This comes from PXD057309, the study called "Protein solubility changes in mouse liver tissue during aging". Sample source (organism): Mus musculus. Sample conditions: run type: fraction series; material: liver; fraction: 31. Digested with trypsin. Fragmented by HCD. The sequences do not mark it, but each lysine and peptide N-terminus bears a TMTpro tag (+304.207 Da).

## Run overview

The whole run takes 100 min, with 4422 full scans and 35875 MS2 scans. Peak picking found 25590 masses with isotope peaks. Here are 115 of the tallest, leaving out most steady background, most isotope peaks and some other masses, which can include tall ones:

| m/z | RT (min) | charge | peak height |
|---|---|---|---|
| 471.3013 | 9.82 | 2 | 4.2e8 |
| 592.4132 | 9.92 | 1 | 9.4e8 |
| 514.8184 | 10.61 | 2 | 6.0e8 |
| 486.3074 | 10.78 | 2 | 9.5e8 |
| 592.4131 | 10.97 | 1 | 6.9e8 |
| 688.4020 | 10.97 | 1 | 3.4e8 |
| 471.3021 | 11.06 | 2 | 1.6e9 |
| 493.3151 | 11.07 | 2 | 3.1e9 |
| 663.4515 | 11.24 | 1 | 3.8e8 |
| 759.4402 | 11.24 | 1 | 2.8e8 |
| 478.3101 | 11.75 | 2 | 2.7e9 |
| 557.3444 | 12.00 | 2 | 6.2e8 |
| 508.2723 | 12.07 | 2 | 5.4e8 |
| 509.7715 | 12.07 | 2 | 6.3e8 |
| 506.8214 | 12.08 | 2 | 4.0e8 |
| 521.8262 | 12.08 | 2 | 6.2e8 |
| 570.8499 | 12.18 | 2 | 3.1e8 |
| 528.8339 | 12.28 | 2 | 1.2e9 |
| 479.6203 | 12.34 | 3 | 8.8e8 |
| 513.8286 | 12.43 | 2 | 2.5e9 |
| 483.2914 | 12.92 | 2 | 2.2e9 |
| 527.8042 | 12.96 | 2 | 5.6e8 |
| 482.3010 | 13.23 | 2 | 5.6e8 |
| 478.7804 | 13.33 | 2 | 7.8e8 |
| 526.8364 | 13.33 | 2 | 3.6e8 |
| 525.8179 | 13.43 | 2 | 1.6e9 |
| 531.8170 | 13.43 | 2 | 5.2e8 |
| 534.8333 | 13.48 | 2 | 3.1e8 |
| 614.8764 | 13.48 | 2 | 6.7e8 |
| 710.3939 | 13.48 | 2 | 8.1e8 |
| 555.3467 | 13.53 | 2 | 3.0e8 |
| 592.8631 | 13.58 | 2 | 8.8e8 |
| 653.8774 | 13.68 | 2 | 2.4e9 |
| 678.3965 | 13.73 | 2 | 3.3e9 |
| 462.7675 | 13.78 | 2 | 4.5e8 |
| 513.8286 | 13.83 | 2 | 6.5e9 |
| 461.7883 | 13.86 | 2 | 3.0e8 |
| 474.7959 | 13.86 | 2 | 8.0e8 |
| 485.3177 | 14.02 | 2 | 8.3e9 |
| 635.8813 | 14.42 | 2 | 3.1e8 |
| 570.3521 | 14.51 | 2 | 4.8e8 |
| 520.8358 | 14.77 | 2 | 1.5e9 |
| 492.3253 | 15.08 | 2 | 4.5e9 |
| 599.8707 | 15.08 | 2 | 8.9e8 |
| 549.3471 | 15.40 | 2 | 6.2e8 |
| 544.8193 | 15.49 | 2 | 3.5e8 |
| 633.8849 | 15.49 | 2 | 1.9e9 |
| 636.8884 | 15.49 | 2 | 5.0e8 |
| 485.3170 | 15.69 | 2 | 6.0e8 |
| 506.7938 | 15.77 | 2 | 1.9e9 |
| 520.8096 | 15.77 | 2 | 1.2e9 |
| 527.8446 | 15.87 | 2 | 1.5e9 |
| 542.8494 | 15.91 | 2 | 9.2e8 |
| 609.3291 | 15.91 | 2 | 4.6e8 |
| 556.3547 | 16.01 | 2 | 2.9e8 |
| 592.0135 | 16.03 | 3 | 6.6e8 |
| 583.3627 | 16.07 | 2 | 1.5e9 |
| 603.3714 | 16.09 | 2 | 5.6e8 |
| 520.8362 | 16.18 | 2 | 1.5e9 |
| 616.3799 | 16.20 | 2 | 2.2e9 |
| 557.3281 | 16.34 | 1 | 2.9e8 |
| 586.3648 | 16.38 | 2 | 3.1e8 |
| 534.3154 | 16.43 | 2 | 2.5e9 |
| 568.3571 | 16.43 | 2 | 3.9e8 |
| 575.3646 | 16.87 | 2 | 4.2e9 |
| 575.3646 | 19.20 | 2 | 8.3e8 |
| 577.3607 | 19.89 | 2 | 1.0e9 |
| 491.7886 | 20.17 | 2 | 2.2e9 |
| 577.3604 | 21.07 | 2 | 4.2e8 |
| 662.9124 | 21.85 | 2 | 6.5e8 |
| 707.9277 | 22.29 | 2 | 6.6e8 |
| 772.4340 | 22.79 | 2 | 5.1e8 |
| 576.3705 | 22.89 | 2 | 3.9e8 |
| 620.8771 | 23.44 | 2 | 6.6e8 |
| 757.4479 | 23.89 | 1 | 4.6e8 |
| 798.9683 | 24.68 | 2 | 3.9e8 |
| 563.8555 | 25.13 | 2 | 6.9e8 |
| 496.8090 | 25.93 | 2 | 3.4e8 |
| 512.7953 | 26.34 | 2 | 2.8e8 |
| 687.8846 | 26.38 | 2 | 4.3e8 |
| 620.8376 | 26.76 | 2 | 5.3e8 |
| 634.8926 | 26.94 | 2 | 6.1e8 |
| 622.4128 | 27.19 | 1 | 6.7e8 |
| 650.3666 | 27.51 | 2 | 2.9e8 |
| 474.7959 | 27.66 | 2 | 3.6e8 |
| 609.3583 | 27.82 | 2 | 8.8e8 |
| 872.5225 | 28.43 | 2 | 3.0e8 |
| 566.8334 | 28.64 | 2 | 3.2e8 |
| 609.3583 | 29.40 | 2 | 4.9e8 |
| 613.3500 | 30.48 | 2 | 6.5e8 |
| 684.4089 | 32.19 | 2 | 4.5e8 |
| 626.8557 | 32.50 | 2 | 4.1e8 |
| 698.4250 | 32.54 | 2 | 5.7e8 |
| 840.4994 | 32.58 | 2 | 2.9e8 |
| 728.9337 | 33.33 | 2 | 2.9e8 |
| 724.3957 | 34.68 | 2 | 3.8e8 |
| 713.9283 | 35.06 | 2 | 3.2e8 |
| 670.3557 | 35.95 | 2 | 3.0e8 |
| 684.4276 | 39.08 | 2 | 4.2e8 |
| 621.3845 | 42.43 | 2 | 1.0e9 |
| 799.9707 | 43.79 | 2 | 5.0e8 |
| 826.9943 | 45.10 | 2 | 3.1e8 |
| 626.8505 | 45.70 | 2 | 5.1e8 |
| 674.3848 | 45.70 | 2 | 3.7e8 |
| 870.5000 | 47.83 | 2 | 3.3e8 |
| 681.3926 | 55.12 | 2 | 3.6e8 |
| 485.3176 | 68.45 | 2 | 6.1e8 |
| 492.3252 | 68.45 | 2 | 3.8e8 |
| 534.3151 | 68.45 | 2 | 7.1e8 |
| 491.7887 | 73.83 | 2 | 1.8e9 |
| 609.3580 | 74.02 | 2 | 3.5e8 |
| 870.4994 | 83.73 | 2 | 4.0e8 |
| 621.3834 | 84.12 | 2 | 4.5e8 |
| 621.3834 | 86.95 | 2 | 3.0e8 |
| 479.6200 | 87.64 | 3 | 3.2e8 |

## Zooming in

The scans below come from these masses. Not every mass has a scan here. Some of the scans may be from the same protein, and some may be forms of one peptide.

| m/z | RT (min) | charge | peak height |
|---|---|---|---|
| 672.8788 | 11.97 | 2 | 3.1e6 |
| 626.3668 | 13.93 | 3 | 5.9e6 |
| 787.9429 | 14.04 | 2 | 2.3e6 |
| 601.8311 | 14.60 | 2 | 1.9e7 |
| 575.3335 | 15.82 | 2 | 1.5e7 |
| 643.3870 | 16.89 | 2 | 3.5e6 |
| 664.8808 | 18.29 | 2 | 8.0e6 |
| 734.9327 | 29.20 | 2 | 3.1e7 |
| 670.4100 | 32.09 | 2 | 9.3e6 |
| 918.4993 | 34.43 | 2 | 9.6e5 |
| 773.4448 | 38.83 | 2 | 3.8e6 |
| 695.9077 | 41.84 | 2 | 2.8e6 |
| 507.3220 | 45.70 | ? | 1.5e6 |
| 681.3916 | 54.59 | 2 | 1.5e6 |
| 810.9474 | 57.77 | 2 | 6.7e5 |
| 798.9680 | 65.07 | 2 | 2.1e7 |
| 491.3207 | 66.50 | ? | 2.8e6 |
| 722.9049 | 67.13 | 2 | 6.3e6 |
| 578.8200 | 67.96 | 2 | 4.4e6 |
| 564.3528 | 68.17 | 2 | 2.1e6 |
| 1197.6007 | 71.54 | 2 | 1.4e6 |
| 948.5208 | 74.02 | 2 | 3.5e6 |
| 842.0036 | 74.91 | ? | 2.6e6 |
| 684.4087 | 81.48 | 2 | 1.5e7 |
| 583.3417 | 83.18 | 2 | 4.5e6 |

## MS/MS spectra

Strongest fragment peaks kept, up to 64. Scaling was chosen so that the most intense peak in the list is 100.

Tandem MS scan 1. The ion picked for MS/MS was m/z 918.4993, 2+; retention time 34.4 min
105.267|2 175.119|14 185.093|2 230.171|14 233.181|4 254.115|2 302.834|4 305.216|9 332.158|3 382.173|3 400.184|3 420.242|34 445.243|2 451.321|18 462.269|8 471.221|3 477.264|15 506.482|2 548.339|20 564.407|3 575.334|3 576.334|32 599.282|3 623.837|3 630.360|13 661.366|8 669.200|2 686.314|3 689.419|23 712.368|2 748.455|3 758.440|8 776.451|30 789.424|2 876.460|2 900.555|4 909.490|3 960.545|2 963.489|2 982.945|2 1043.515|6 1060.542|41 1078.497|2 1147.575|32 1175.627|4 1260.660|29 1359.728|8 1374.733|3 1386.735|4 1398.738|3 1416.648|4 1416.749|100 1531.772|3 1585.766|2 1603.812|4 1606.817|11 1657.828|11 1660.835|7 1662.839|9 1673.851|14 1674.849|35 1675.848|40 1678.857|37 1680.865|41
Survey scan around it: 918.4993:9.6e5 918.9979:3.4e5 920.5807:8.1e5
Marked peaks: 175.119 y1, 185.093 internal SP, 305.216 whole tag, 332.158 y3-NH3, 400.184 internal PSSQ, 420.242 b1, 445.243 y4-NH3, 462.269 y4, 471.221 internal PSSQA, 477.264 b2, 548.339 a3, 576.334 b3, 599.282 internal PSSQAQ, 661.366 y6, 689.419 b4, 748.455 a5, 758.440 b5-H2O, 776.451 b5, 789.424 y7, 876.460 y8, 909.490 prec-H2O(2+), 960.545 b7, 963.489 y9, 1043.515 y10-NH3, 1060.542 y10, 1147.575 y11, 1175.627 b9, 1260.660 y12, 1359.728 y13, 1374.733 b11, 1398.738 y14-H2O, 1416.749 y14
Best hit: DGVLSPSSQAQLSSR (confidence 0.99)

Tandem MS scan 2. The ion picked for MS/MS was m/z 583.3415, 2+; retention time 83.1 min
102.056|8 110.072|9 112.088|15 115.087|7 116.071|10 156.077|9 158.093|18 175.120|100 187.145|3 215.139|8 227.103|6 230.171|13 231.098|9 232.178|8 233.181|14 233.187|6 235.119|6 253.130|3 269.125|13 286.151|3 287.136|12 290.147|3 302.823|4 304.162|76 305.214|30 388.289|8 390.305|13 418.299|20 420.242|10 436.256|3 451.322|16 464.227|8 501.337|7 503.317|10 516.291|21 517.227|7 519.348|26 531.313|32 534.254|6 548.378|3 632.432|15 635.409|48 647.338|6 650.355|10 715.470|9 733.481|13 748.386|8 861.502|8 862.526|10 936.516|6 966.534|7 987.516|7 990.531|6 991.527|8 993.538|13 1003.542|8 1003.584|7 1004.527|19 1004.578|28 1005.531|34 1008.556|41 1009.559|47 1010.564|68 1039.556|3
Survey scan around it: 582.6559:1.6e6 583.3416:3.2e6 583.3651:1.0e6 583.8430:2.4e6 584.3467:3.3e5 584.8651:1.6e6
Marked peaks: 102.056 imm. E, 112.088 imm. R-NH3, 158.093 y1-NH3, 175.120 y1, 286.151 y2-H2O, 287.136 y2-NH3, 304.162 y2, 305.214 whole tag, 390.305 a1, 418.299 b1, 501.337 b2-H2O, 517.227 y4-NH3, 519.348 b2, 534.254 y4, 632.432 b3, 647.338 y5, 715.470 b4-H2O, 733.481 b4, 748.386 y6, 862.526 b5
Best hit: LTLTEER (confidence 0.99)

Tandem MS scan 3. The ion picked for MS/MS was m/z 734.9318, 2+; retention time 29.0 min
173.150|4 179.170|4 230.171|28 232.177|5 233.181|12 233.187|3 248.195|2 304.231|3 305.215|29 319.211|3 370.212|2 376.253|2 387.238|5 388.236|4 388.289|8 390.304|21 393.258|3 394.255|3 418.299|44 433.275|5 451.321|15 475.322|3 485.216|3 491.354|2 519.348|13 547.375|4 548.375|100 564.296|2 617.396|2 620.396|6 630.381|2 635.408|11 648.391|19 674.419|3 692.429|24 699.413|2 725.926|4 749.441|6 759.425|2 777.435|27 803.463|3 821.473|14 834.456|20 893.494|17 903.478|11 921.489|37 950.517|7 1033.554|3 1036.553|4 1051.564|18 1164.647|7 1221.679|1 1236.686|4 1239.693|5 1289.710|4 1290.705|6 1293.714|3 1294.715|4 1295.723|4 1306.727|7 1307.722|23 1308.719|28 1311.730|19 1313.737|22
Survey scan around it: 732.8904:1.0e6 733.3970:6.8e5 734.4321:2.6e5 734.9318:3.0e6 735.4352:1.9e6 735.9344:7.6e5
Marked peaks: 305.215 whole tag, 390.304 a1, 418.299 b1, 451.321 y1, 491.354 a2, 519.348 b2, 548.375 y2, 617.396 y3-H2O, 620.396 a3, 630.381 b3-H2O, 635.408 y3, 648.391 b3, 674.419 y4-H2O, 692.429 y4, 725.926 prec-H2O(2+), 749.441 a4, 759.425 b4-H2O, 777.435 b4, 803.463 y5-H2O, 821.473 y5, 834.456 b5, 893.494 a6, 903.478 b6-H2O, 921.489 b6, 950.517 y6, 1033.554 y7-H2O, 1051.564 y7
Best hit: LTEEGSPK (confidence 0.99)

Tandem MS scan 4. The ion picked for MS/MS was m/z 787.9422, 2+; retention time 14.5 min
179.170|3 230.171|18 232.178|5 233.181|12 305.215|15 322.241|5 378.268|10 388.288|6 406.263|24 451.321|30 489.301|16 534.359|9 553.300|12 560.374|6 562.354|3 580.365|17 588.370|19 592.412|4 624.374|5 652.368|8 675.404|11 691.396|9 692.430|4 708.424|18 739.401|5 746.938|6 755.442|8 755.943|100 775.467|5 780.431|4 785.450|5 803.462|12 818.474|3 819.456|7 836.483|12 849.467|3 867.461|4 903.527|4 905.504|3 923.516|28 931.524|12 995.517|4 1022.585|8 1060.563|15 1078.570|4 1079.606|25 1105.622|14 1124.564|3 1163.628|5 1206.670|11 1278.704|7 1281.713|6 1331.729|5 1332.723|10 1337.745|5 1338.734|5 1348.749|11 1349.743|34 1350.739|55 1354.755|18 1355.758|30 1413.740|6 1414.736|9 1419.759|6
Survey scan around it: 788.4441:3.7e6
Marked peaks: 305.215 whole tag, 378.268 a1, 406.263 b1, 451.321 y1, 489.301 b2-CH4SO, 553.300 b2, 562.354 y2-H2O, 580.365 y2, 588.370 b3-CH4SO, 624.374 a3, 652.368 b3, 675.404 b4-CH4SO, 691.396 y3-NH3, 708.424 y3, 739.401 b4, 755.943 prec-CH4SO(2+), 803.462 b5-CH4SO, 818.474 y4-H2O, 819.456 y4-NH3, 836.483 y4, 867.461 b5, 905.504 y5-H2O, 923.516 y5, 931.524 b6-CH4SO, 995.517 b6, 1022.585 y6, 1060.563 b7-CH4SO, 1105.622 y7-CH4SO, 1124.564 b7
Best hit: TM[Oxidation]VSQQEK (confidence 0.99)

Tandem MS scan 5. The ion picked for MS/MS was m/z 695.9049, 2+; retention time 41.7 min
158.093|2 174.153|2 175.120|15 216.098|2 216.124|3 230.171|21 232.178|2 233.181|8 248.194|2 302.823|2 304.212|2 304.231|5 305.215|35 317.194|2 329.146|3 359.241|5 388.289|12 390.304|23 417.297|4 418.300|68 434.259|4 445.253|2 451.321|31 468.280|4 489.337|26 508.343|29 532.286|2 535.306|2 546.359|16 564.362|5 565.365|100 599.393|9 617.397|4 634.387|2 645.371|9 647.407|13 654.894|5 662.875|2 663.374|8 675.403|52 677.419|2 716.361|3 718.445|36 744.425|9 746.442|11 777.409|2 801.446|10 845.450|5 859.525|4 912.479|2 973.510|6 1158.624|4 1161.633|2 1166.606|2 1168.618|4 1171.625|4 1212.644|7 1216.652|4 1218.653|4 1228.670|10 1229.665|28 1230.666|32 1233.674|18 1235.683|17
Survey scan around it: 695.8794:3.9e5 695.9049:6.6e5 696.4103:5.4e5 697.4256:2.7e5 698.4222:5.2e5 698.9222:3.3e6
Marked peaks: 158.093 y1-NH3, 175.120 y1, 305.215 whole tag, 317.194 y3, 329.146 internal QAE, 390.304 a1, 418.300 b1, 445.253 y4, 532.286 y5, 546.359 b2, 617.397 b3, 645.371 y6, 718.445 a4, 746.442 b4, 845.450 y8, 859.525 b5, 973.510 y9
Best hit: LQAEISQAAR (confidence 0.99)

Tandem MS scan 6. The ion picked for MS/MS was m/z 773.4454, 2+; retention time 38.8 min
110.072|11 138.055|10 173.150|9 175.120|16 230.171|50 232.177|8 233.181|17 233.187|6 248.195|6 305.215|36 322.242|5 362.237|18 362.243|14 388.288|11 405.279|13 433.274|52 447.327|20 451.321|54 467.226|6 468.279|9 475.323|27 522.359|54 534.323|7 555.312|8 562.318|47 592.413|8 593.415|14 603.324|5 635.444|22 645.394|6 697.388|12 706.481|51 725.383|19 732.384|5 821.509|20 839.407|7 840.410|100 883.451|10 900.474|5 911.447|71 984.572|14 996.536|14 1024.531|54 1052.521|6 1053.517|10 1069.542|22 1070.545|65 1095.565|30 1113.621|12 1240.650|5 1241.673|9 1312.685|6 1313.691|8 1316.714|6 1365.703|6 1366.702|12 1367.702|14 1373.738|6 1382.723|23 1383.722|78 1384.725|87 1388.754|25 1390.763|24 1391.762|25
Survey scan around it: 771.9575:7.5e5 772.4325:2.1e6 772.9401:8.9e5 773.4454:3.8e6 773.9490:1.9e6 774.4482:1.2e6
Marked peaks: 305.215 whole tag, 405.279 a1, 433.274 b1, 451.321 y1, 522.359 y2, 534.323 a2, 562.318 b2, 635.444 y3, 697.388 a3, 706.481 y4, 725.383 b3, 821.509 y5, 840.410 b4, 883.451 a5, 911.447 b5, 984.572 y6, 996.536 a6, 1024.531 b6, 1095.565 b7, 1113.621 y7
Best hit: QEYDALAK (confidence 0.99)

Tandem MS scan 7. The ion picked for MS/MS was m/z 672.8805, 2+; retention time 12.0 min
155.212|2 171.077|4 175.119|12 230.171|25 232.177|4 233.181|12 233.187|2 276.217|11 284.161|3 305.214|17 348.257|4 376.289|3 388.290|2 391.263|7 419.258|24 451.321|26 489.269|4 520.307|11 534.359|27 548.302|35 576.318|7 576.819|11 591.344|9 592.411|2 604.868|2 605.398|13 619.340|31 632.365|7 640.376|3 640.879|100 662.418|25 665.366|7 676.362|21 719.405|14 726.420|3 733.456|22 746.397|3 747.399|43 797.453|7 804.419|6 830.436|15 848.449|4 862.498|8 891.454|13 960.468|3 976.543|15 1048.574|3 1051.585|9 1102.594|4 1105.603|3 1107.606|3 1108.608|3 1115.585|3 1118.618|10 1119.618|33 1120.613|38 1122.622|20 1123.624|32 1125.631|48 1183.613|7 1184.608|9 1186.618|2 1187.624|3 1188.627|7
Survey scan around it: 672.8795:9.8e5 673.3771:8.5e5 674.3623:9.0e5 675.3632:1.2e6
Marked peaks: 305.214 whole tag, 391.263 a1, 419.258 b1, 451.321 y1, 520.307 a2, 534.359 y2-CH4SO, 548.302 b2, 591.344 a3, 605.398 y3-CH4SO, 619.340 b3, 640.879 prec-CH4SO(2+), 662.418 y4-CH4SO, 676.362 b4, 719.405 a5, 726.420 y4, 733.456 y5-CH4SO, 747.399 b5, 797.453 y5, 830.436 b6-CH4SO, 862.498 y6-CH4SO
Best hit: NEAGAM[Oxidation]K (confidence 0.99)

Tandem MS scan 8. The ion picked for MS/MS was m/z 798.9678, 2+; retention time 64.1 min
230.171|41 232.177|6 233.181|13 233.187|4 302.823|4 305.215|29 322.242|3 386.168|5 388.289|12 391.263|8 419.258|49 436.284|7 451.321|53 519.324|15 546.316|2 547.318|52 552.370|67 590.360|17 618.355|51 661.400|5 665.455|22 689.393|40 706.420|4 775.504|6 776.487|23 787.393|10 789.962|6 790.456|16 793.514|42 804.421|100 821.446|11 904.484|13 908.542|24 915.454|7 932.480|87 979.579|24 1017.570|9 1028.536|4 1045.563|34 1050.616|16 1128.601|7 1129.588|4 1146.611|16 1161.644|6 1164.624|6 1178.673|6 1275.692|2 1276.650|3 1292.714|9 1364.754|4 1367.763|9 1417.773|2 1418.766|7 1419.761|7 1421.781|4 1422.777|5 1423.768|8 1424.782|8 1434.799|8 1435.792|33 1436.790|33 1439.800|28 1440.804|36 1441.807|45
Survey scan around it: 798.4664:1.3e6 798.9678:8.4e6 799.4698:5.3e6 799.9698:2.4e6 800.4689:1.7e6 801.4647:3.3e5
Marked peaks: 305.215 whole tag, 386.168 internal QAAD, 391.263 a1, 419.258 b1, 451.321 y1, 519.324 a2, 547.318 b2, 552.370 y2, 590.360 a3, 618.355 b3, 661.400 a4, 665.455 y3, 689.393 b4, 775.504 y4-H2O, 776.487 y4-NH3, 787.393 b5-NH3, 789.962 prec-H2O(2+), 790.456 prec-NH3(2+), 793.514 y4, 804.421 b5, 904.484 a6, 908.542 y5, 915.454 b6-NH3, 932.480 b6, 979.579 y6, 1017.570 a7, 1028.536 b7-NH3, 1045.563 b7, 1050.616 y7, 1128.601 b8-H2O, 1129.588 b8-NH3, 1146.611 b8, 1161.644 y8-NH3, 1178.673 y8
Best hit: NQAADQITK (confidence 0.99)

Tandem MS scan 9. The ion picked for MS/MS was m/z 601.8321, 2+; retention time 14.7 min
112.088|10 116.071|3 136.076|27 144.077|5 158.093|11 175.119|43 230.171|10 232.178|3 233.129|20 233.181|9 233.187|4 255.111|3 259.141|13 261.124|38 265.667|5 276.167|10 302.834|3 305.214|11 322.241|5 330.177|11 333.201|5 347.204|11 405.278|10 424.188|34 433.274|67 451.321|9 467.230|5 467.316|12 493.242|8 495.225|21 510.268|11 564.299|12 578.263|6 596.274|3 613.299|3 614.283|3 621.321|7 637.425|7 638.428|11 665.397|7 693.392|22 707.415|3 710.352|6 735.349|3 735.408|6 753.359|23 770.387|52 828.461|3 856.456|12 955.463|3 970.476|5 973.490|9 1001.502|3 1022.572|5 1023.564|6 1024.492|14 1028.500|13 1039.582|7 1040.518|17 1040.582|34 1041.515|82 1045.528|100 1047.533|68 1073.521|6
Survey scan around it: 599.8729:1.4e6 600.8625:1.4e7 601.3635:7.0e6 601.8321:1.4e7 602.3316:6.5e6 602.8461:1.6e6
Marked peaks: 112.088 imm. R-NH3, 136.076 imm. Y, 158.093 y1-NH3, 175.119 y1, 259.141 y2-NH3, 276.167 y2, 305.214 whole tag, 330.177 y3-NH3, 347.204 y3, 405.278 a1, 424.188 internal PYY, 433.274 b1, 493.242 y4-NH3, 495.225 internal PYYA, 510.268 y4, 596.274 internal PYYAT, 665.397 a3, 693.392 b3, 753.359 y6-NH3, 770.387 y6, 828.461 a4, 856.456 b4
Best hit: QPYYATR (confidence 0.99)

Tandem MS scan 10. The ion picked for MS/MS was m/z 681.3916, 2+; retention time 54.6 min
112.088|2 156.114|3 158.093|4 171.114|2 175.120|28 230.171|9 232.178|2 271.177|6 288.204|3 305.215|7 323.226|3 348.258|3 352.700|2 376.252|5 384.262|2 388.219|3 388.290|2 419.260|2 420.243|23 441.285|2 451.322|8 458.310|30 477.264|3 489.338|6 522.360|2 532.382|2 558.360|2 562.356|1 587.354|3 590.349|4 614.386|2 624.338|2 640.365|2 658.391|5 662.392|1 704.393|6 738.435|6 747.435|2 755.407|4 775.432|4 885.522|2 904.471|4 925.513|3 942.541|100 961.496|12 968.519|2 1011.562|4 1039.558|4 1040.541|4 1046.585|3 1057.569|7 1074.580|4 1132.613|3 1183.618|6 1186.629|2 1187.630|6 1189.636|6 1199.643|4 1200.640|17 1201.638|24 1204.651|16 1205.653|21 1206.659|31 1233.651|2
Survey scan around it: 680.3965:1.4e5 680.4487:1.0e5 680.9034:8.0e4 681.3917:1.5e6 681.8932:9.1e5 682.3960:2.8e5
Marked peaks: 112.088 imm. R-NH3, 158.093 y1-NH3, 171.114 internal GL, 175.120 y1, 271.177 y2-NH3, 288.204 y2, 305.215 whole tag, 384.262 y3-NH3, 420.243 b1, 441.285 y4-NH3, 458.310 y4, 477.264 b2, 562.356 a3, 587.354 y5, 590.349 b3, 658.391 y6, 704.393 b4, 747.435 a5, 755.407 y7-NH3, 775.432 b5, 885.522 y8, 904.471 b6, 925.513 y9-NH3, 942.541 y9, 961.496 b7, 1046.585 a8, 1074.580 b8
Best hit: DGLNAEGLLR (confidence 0.99)

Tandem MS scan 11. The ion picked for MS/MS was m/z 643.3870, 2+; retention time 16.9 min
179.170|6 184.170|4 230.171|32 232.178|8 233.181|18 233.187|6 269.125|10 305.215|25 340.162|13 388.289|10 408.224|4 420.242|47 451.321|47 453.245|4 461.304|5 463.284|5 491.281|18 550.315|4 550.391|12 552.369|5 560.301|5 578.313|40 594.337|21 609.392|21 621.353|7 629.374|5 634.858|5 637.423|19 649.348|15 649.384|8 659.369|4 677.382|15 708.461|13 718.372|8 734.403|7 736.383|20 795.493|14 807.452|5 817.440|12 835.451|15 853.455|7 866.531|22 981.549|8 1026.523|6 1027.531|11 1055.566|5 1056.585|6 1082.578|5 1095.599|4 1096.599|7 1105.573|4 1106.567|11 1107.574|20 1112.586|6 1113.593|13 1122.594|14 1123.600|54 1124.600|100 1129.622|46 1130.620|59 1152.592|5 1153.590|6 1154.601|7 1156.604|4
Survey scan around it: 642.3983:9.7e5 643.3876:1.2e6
Marked peaks: 305.215 whole tag, 420.242 b1, 451.321 y1, 463.284 a2, 491.281 b2, 550.315 a3, 550.391 y2, 560.301 b3-H2O, 578.313 b3, 621.353 a4, 637.423 y3, 649.348 b4, 708.461 y4, 718.372 b5-H2O, 736.383 b5, 795.493 y5, 807.452 a6, 817.440 b6-H2O, 835.451 b6, 866.531 y6
Best hit: DASASVK (confidence 0.55); alternatively DASVGTK (confidence 0.45)
Different peptides fit this precursor.

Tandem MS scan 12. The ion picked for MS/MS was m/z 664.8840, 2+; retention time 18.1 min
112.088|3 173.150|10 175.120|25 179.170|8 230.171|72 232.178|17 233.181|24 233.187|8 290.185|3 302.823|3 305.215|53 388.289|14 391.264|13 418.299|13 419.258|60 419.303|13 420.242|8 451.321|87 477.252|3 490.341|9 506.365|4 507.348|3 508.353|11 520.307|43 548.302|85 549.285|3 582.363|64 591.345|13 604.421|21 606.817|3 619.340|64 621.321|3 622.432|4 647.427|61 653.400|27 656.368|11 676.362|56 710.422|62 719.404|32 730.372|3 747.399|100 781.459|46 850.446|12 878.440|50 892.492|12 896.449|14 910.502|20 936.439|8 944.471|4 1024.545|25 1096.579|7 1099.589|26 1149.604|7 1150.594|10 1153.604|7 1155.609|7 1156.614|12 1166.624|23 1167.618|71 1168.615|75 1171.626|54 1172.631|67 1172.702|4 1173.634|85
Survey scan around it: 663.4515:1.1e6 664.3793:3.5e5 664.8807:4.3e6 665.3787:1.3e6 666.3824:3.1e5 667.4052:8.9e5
Compared with scan 7, the neutral mass is about 15.99 Da lighter. The peaks in common include scan 7's b1, b2, b3, b4, b5 and y1. Moved by the same mass: scan 7's y4 to 710.422, y5 to 781.459.
Marked peaks: 305.215 whole tag, 391.264 a1, 419.258 b1, 451.321 y1, 520.307 a2, 548.302 b2, 582.363 y2, 591.345 a3, 619.340 b3, 653.400 y3, 656.368 prec-NH3(2+), 676.362 b4, 710.422 y4, 719.404 a5, 730.372 b5-NH3, 747.399 b5, 781.459 y5, 850.446 a6, 878.440 b6, 892.492 y6-H2O, 910.502 y6
Best hit: NEAGAMK (confidence 0.99)

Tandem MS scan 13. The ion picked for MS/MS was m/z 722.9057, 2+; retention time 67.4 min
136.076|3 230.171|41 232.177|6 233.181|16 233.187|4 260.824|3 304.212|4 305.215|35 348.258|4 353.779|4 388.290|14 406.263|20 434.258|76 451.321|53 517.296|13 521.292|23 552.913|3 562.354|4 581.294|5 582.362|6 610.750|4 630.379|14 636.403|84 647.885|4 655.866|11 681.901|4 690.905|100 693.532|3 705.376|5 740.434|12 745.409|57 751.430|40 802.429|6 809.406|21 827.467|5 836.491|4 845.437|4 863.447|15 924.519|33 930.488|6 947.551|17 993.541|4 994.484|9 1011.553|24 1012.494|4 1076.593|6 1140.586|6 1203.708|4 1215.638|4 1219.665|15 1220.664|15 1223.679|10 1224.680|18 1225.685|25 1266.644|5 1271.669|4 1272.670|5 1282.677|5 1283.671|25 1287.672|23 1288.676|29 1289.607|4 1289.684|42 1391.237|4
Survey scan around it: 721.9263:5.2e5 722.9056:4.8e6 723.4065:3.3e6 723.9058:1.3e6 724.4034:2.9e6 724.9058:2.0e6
Marked peaks: 305.215 whole tag, 406.263 a1, 434.258 b1, 451.321 y1, 521.292 b2, 582.362 y2, 705.376 b4, 740.434 y4, 827.467 y5, 845.437 b6-H2O, 863.447 b6, 924.519 y6, 993.541 y7-H2O, 994.484 b7, 1011.553 y7
Best hit: ESPSGTMK (confidence 0.99)

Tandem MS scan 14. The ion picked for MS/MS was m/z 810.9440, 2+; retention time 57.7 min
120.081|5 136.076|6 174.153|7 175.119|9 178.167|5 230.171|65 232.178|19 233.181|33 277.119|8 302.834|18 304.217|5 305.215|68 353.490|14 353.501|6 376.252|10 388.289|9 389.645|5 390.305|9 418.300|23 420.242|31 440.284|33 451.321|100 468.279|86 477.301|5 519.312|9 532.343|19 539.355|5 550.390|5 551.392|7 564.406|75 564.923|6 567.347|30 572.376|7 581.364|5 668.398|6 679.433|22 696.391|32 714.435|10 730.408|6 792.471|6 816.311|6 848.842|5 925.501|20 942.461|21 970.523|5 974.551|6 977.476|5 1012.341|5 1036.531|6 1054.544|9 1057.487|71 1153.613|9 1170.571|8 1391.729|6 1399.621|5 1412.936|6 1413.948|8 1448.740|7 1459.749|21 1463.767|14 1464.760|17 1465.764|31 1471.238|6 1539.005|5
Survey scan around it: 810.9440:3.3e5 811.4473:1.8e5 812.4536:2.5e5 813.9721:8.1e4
Marked peaks: 136.076 imm. Y, 305.215 whole tag, 440.284 a1, 451.321 y1, 468.279 b1, 539.355 a2, 564.406 y2, 567.347 b2, 668.398 a3, 679.433 y3, 696.391 b3, 925.501 y5, 942.461 b5, 1036.531 y6-H2O, 1054.544 y6, 1057.487 b6, 1153.613 y7, 1170.571 b7
Best hit: YVEDMDLK (confidence 0.99)

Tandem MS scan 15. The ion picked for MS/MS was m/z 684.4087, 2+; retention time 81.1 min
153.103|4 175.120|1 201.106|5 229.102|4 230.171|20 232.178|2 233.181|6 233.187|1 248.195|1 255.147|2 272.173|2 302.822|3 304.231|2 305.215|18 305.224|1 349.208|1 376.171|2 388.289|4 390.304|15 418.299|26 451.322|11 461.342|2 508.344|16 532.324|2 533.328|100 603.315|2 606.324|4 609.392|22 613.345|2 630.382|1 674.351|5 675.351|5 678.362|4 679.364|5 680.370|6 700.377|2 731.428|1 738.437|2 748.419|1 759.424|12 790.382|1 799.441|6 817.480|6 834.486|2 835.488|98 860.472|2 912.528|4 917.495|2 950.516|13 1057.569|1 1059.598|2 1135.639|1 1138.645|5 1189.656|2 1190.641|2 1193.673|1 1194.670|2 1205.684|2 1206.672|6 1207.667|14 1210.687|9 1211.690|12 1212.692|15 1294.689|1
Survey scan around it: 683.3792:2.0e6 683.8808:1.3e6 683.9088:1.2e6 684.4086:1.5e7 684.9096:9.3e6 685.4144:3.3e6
Marked peaks: 305.215 whole tag, 390.304 a1, 418.299 b1, 451.322 y1, 508.344 y2, 533.328 b2, 609.392 y3, 630.382 b3, 731.428 a4, 738.437 y4, 759.424 b4, 817.480 y5-H2O, 835.488 y5, 860.472 b5, 917.495 b6, 950.516 y6
Best hit: LDPETGK (confidence 0.99)

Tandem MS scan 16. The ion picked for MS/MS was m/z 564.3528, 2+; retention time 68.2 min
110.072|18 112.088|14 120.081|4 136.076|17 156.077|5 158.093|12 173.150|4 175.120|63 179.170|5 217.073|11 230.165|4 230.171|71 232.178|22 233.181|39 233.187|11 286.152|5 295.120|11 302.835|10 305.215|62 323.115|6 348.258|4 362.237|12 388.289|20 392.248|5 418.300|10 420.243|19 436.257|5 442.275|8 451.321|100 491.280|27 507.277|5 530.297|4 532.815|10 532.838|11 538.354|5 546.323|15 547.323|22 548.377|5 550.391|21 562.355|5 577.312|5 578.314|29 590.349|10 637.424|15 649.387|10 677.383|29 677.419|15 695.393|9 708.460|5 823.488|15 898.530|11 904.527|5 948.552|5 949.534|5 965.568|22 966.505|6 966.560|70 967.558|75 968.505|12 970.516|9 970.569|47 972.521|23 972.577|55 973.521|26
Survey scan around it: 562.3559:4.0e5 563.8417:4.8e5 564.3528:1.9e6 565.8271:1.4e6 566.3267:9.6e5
Marked peaks: 110.072 imm. H, 112.088 imm. R-NH3, 158.093 y1-NH3, 175.120 y1, 305.215 whole tag, 392.248 a1, 420.243 b1, 491.280 b2, 562.355 a3, 590.349 b3, 708.460 y6
Best hit: DAVIIHR (confidence 0.30)

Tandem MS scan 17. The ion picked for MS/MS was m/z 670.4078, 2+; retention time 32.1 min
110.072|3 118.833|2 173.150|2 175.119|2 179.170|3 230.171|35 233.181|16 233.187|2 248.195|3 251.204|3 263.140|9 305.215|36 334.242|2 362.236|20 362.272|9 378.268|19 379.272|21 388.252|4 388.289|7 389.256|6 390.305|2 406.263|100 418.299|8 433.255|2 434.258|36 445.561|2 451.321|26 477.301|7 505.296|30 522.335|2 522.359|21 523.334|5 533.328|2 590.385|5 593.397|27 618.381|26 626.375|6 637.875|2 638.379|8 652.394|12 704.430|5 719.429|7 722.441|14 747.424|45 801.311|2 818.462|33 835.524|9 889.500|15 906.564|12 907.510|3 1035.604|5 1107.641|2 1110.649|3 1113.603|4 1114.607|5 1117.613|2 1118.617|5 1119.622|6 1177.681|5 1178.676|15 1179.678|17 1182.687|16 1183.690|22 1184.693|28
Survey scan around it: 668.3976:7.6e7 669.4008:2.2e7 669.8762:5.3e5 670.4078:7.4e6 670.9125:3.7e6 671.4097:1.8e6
Marked peaks: 305.215 whole tag, 406.263 a1, 434.258 b1, 451.321 y1, 477.301 a2, 505.296 b2, 522.359 y2, 590.385 a3, 593.397 y3, 618.381 b3, 704.430 y4-H2O, 719.429 a4, 722.441 y4, 747.424 b4, 818.462 b5, 835.524 y5, 889.500 b6, 906.564 y6
Best hit: EALEAAK (confidence 0.90); alternatively EAIEAAK (confidence 0.05)
The I/L forms fit the peaks equally well.

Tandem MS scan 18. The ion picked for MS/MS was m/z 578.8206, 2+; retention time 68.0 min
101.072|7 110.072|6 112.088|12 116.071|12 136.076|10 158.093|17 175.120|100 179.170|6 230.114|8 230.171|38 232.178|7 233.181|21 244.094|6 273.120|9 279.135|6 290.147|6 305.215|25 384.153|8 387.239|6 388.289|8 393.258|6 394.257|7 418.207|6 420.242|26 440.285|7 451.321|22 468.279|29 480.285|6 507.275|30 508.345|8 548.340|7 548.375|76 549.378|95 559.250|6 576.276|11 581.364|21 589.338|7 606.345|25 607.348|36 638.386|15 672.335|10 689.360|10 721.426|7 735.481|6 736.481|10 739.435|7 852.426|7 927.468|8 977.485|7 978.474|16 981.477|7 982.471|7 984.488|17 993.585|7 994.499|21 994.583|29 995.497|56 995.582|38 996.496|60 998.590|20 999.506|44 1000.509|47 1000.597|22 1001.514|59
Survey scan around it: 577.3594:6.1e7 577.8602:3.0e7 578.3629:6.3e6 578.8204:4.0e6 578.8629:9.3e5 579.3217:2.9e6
Marked peaks: 101.072 imm. Q, 112.088 imm. R-NH3, 136.076 imm. Y, 158.093 y1-NH3, 175.120 y1, 273.120 y2-NH3, 290.147 y2, 305.215 whole tag, 418.207 y3, 440.285 a1, 468.279 b1, 559.250 y5-NH3, 576.276 y5, 581.364 b2, 638.386 b3, 672.335 y6-NH3, 689.360 y6, 721.426 b4-H2O, 739.435 b4
Best hit: YLGTQDR (confidence 0.99)

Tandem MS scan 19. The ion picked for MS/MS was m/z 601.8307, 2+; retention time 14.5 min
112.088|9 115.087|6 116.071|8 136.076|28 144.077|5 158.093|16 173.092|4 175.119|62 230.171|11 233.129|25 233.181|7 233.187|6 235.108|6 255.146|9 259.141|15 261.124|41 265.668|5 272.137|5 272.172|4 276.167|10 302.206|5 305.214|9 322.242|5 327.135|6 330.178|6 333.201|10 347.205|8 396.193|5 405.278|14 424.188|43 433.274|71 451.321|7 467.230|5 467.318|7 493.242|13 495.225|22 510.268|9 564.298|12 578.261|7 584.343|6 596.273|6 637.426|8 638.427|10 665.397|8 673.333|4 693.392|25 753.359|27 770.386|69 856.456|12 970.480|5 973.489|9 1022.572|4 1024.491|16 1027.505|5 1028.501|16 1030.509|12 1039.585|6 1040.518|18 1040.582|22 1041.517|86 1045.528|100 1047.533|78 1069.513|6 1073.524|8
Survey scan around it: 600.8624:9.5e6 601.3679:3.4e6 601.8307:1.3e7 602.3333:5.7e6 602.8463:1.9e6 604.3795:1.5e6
The same precursor as scan 9 and at about the same time. The peaks in common include scan 9's b1, b3, b4, y1, y2, y3, y4 and y6.
Marked peaks: 112.088 imm. R-NH3, 136.076 imm. Y, 158.093 y1-NH3, 175.119 y1, 259.141 y2-NH3, 276.167 y2, 305.214 whole tag, 330.178 y3-NH3, 347.205 y3, 405.278 a1, 424.188 internal PYY, 433.274 b1, 493.242 y4-NH3, 495.225 internal PYYA, 510.268 y4, 596.273 internal PYYAT, 665.397 a3, 673.333 y5, 693.392 b3, 753.359 y6-NH3, 770.386 y6, 856.456 b4
Best hit: QPYYATR (confidence 0.99)

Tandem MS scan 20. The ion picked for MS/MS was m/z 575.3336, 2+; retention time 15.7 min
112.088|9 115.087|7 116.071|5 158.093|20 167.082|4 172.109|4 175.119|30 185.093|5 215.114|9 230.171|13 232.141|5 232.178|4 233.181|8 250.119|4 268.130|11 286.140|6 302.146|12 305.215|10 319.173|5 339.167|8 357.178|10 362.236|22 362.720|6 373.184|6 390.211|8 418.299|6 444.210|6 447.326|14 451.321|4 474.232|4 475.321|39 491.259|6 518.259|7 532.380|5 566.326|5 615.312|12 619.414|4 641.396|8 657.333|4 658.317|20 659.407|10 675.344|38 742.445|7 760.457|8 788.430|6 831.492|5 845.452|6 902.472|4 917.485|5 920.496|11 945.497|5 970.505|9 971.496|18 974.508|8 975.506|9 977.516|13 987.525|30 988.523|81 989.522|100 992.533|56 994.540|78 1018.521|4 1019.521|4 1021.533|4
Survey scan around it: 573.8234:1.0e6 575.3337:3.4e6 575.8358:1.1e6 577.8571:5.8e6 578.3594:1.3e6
Marked peaks: 112.088 imm. R-NH3, 158.093 y1-NH3, 175.119 y1, 215.114 y2-NH3, 232.141 y2, 268.130 internal PST-H2O, 286.140 internal PST, 302.146 y3-NH3, 305.215 whole tag, 319.173 y3, 357.178 internal PSTA, 362.236 b1, 373.184 y4-NH3, 390.211 y4, 444.210 internal PSTAS, 447.326 a2, 474.232 y5-NH3, 475.321 b2, 491.259 y5, 566.326 prec-H2O(2+), 641.396 b4-H2O, 657.333 y7-H2O, 658.317 y7-NH3, 659.407 b4, 675.344 y7, 742.445 b5-H2O, 760.457 b5, 788.430 y8, 831.492 b6
Best hit: GLPSTASGR (confidence 0.99)

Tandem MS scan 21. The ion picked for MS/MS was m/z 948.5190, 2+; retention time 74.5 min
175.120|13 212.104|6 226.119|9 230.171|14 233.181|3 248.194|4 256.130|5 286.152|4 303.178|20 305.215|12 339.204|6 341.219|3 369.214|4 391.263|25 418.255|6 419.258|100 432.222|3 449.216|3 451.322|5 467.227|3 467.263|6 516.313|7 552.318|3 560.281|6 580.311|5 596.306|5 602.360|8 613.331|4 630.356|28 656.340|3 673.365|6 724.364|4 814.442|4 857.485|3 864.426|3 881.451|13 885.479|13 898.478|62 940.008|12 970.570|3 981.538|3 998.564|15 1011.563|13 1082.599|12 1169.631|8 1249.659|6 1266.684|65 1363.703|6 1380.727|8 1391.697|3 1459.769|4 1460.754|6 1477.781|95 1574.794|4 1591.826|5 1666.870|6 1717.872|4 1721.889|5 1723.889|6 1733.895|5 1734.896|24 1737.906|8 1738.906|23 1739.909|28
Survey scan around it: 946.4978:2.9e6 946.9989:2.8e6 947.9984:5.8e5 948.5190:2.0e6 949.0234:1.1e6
Marked peaks: 175.120 y1, 212.104 internal PN, 226.119 internal PQ, 256.130 internal PSA, 286.152 y2-NH3, 303.178 y2, 305.215 whole tag, 339.204 internal LPQ, 369.214 internal PSAL, 391.263 a1, 419.258 b1, 432.222 y3, 467.227 internal PNPSA, 467.263 internal PQLQ, 516.313 b2, 560.281 y4, 580.311 internal PNPSAL, 596.306 internal PQLQE, 602.360 a3, 613.331 b3-NH3, 630.356 b3, 656.340 y5-NH3, 673.365 y5, 724.364 internal PQLQEQ, 814.442 b5, 857.485 a6, 881.451 y7-NH3, 885.479 b6, 898.478 y7, 940.008 prec-NH3(2+), 970.570 a7, 981.538 b7-NH3, 998.564 b7, 1011.563 y8, 1082.599 y9, 1169.631 y10, 1249.659 y11-NH3, 1266.684 y11, 1363.703 y12-NH3, 1380.727 y12, 1459.769 y13-H2O, 1460.754 y13-NH3, 1477.781 y13
Best hit: NPNPSALPQLQEQR (confidence 0.99)

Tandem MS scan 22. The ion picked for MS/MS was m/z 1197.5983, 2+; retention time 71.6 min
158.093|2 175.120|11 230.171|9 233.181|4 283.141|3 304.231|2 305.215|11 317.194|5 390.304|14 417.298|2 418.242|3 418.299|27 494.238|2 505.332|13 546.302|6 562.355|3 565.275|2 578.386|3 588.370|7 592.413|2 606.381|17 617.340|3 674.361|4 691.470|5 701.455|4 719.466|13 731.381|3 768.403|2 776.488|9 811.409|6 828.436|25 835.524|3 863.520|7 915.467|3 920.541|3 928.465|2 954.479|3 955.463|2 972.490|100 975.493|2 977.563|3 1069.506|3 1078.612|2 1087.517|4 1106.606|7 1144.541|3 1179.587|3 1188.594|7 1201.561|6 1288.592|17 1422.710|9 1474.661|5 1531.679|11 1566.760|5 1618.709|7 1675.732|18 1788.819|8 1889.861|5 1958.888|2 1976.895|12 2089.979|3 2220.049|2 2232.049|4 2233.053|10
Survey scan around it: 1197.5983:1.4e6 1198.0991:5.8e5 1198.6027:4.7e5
Marked peaks: 158.093 y1-NH3, 175.120 y1, 283.141 internal PGGA, 305.215 whole tag, 317.194 y3, 390.304 a1, 418.242 y4, 418.299 b1, 505.332 b2, 546.302 y6, 578.386 a3, 588.370 b3-H2O, 606.381 b3, 617.340 y7, 674.361 y8, 691.470 a4, 701.455 b4-H2O, 719.466 b4, 731.381 y9, 776.488 b5, 811.409 y10-NH3, 828.436 y10, 835.524 a6, 863.520 b6, 915.467 y11, 920.541 b7, 954.479 y12-H2O, 955.463 y12-NH3, 972.490 y12, 977.563 b8, 1069.506 y13-H2O, 1078.612 a9, 1087.517 y13, 1106.606 b9, 1144.541 y14, 1188.594 prec-H2O(2+), 1201.561 y15, 1288.592 y16, 1422.710 b13, 1474.661 y18, 1531.679 y19, 1566.760 b15, 1618.709 y20, 1675.732 y21, 1788.819 y22, 1889.861 y23, 1958.888 y24-H2O, 1976.895 y24
Best hit: LSTLGSGGESGGDGSPGGAGATAAR (confidence 0.99)

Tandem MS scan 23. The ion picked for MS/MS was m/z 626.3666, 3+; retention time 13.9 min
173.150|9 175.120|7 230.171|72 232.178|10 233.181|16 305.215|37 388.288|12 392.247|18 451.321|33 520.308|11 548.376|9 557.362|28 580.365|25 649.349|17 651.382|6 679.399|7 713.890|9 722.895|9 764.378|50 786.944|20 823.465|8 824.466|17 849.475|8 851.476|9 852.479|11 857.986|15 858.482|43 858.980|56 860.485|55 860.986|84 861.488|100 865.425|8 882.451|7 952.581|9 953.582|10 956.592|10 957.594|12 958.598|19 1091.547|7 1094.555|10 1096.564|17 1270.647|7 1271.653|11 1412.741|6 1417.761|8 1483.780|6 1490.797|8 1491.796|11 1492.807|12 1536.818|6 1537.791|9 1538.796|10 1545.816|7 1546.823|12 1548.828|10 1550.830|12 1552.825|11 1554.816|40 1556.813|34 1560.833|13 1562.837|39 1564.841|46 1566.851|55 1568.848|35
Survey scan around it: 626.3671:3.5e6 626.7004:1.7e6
Marked peaks: 305.215 whole tag, 392.247 b1, 451.321 y1, 520.308 b2, 557.362 y4(2+), 580.365 y2, 649.349 b3, 679.399 y6(2+), 713.890 b7(2+), 764.378 b4, 865.425 b5
Best hit: SQEDTKEK (confidence 0.99)

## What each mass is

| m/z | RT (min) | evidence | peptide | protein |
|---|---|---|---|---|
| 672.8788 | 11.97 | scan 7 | NEAGAM[Oxidation]K | Zc3hav1 |
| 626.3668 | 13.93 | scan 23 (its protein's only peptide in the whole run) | SQEDTKEK | Snupn (rests on one peptide) |
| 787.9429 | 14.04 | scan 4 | TM[Oxidation]VSQQEK | Abcd3 |
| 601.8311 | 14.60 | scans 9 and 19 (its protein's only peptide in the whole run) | QPYYATR | Ptpn6 (rests on one peptide) |
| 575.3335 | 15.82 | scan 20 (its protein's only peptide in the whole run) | GLPSTASGR | Csnk1d (rests on one peptide) |
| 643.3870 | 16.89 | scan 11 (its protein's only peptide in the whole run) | DASASVK (uncertain) | Cwc27, if the peptide is right (rests on one peptide) |
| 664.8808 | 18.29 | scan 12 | NEAGAMK | Zc3hav1 |
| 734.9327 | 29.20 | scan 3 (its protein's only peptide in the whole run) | LTEEGSPK | Sel1l (rests on one peptide) |
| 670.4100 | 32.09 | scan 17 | EALEAAK | Suclg2 |
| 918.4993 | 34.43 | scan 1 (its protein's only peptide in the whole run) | DGVLSPSSQAQLSSR | Uevld (rests on one peptide) |
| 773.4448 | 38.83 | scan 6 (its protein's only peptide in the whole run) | QEYDALAK | Thoc7 (rests on one peptide) |
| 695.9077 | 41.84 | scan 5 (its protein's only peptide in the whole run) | LQAEISQAAR | Prpf3 (rests on one peptide) |
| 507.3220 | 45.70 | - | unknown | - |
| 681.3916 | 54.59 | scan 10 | DGLNAEGLLR | Rgn |
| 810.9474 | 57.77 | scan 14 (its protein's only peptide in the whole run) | YVEDMDLK | Mug2 (rests on one peptide) |
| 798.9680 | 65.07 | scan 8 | NQAADQITK | Suclg2 |
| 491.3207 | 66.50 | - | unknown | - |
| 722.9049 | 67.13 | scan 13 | ESPSGTMK | Apeh |
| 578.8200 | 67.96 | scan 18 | YLGTQDR | Zc3hav1 |
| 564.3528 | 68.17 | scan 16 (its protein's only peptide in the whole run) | DAVIIHR (only a guess) | Dennd3, if the peptide is right (rests on one peptide) |
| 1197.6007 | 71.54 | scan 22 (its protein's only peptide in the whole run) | LSTLGSGGESGGDGSPGGAGATAAR | Pgrmc2 (rests on one peptide) |
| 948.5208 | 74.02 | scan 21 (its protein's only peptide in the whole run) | NPNPSALPQLQEQR | Serpinf2 (rests on one peptide) |
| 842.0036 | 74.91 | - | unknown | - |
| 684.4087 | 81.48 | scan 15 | LDPETGK | Rgn |
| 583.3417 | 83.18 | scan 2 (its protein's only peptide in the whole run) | LTLTEER | Kif13b (rests on one peptide) |

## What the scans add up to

- Scans 7, 12 and 18: 2 peptides of Zinc finger CCCH-type antiviral protein 1 (Zc3hav1, Q3UPF5). These scans cover residues 296-302 and 362-368 of its 946 residues.
- Scans 8 and 17: 2 peptides of Succinate--CoA ligase [GDP-forming] subunit beta, mitochondrial (Suclg2, Q9Z2I8). These scans cover residues 68-74 and 220-228 of its 433 residues.
- Scans 10 and 15: 2 peptides of Regucalcin (Rgn, Q64374). These scans cover residues 227-233 and 265-274 of its 299 residues.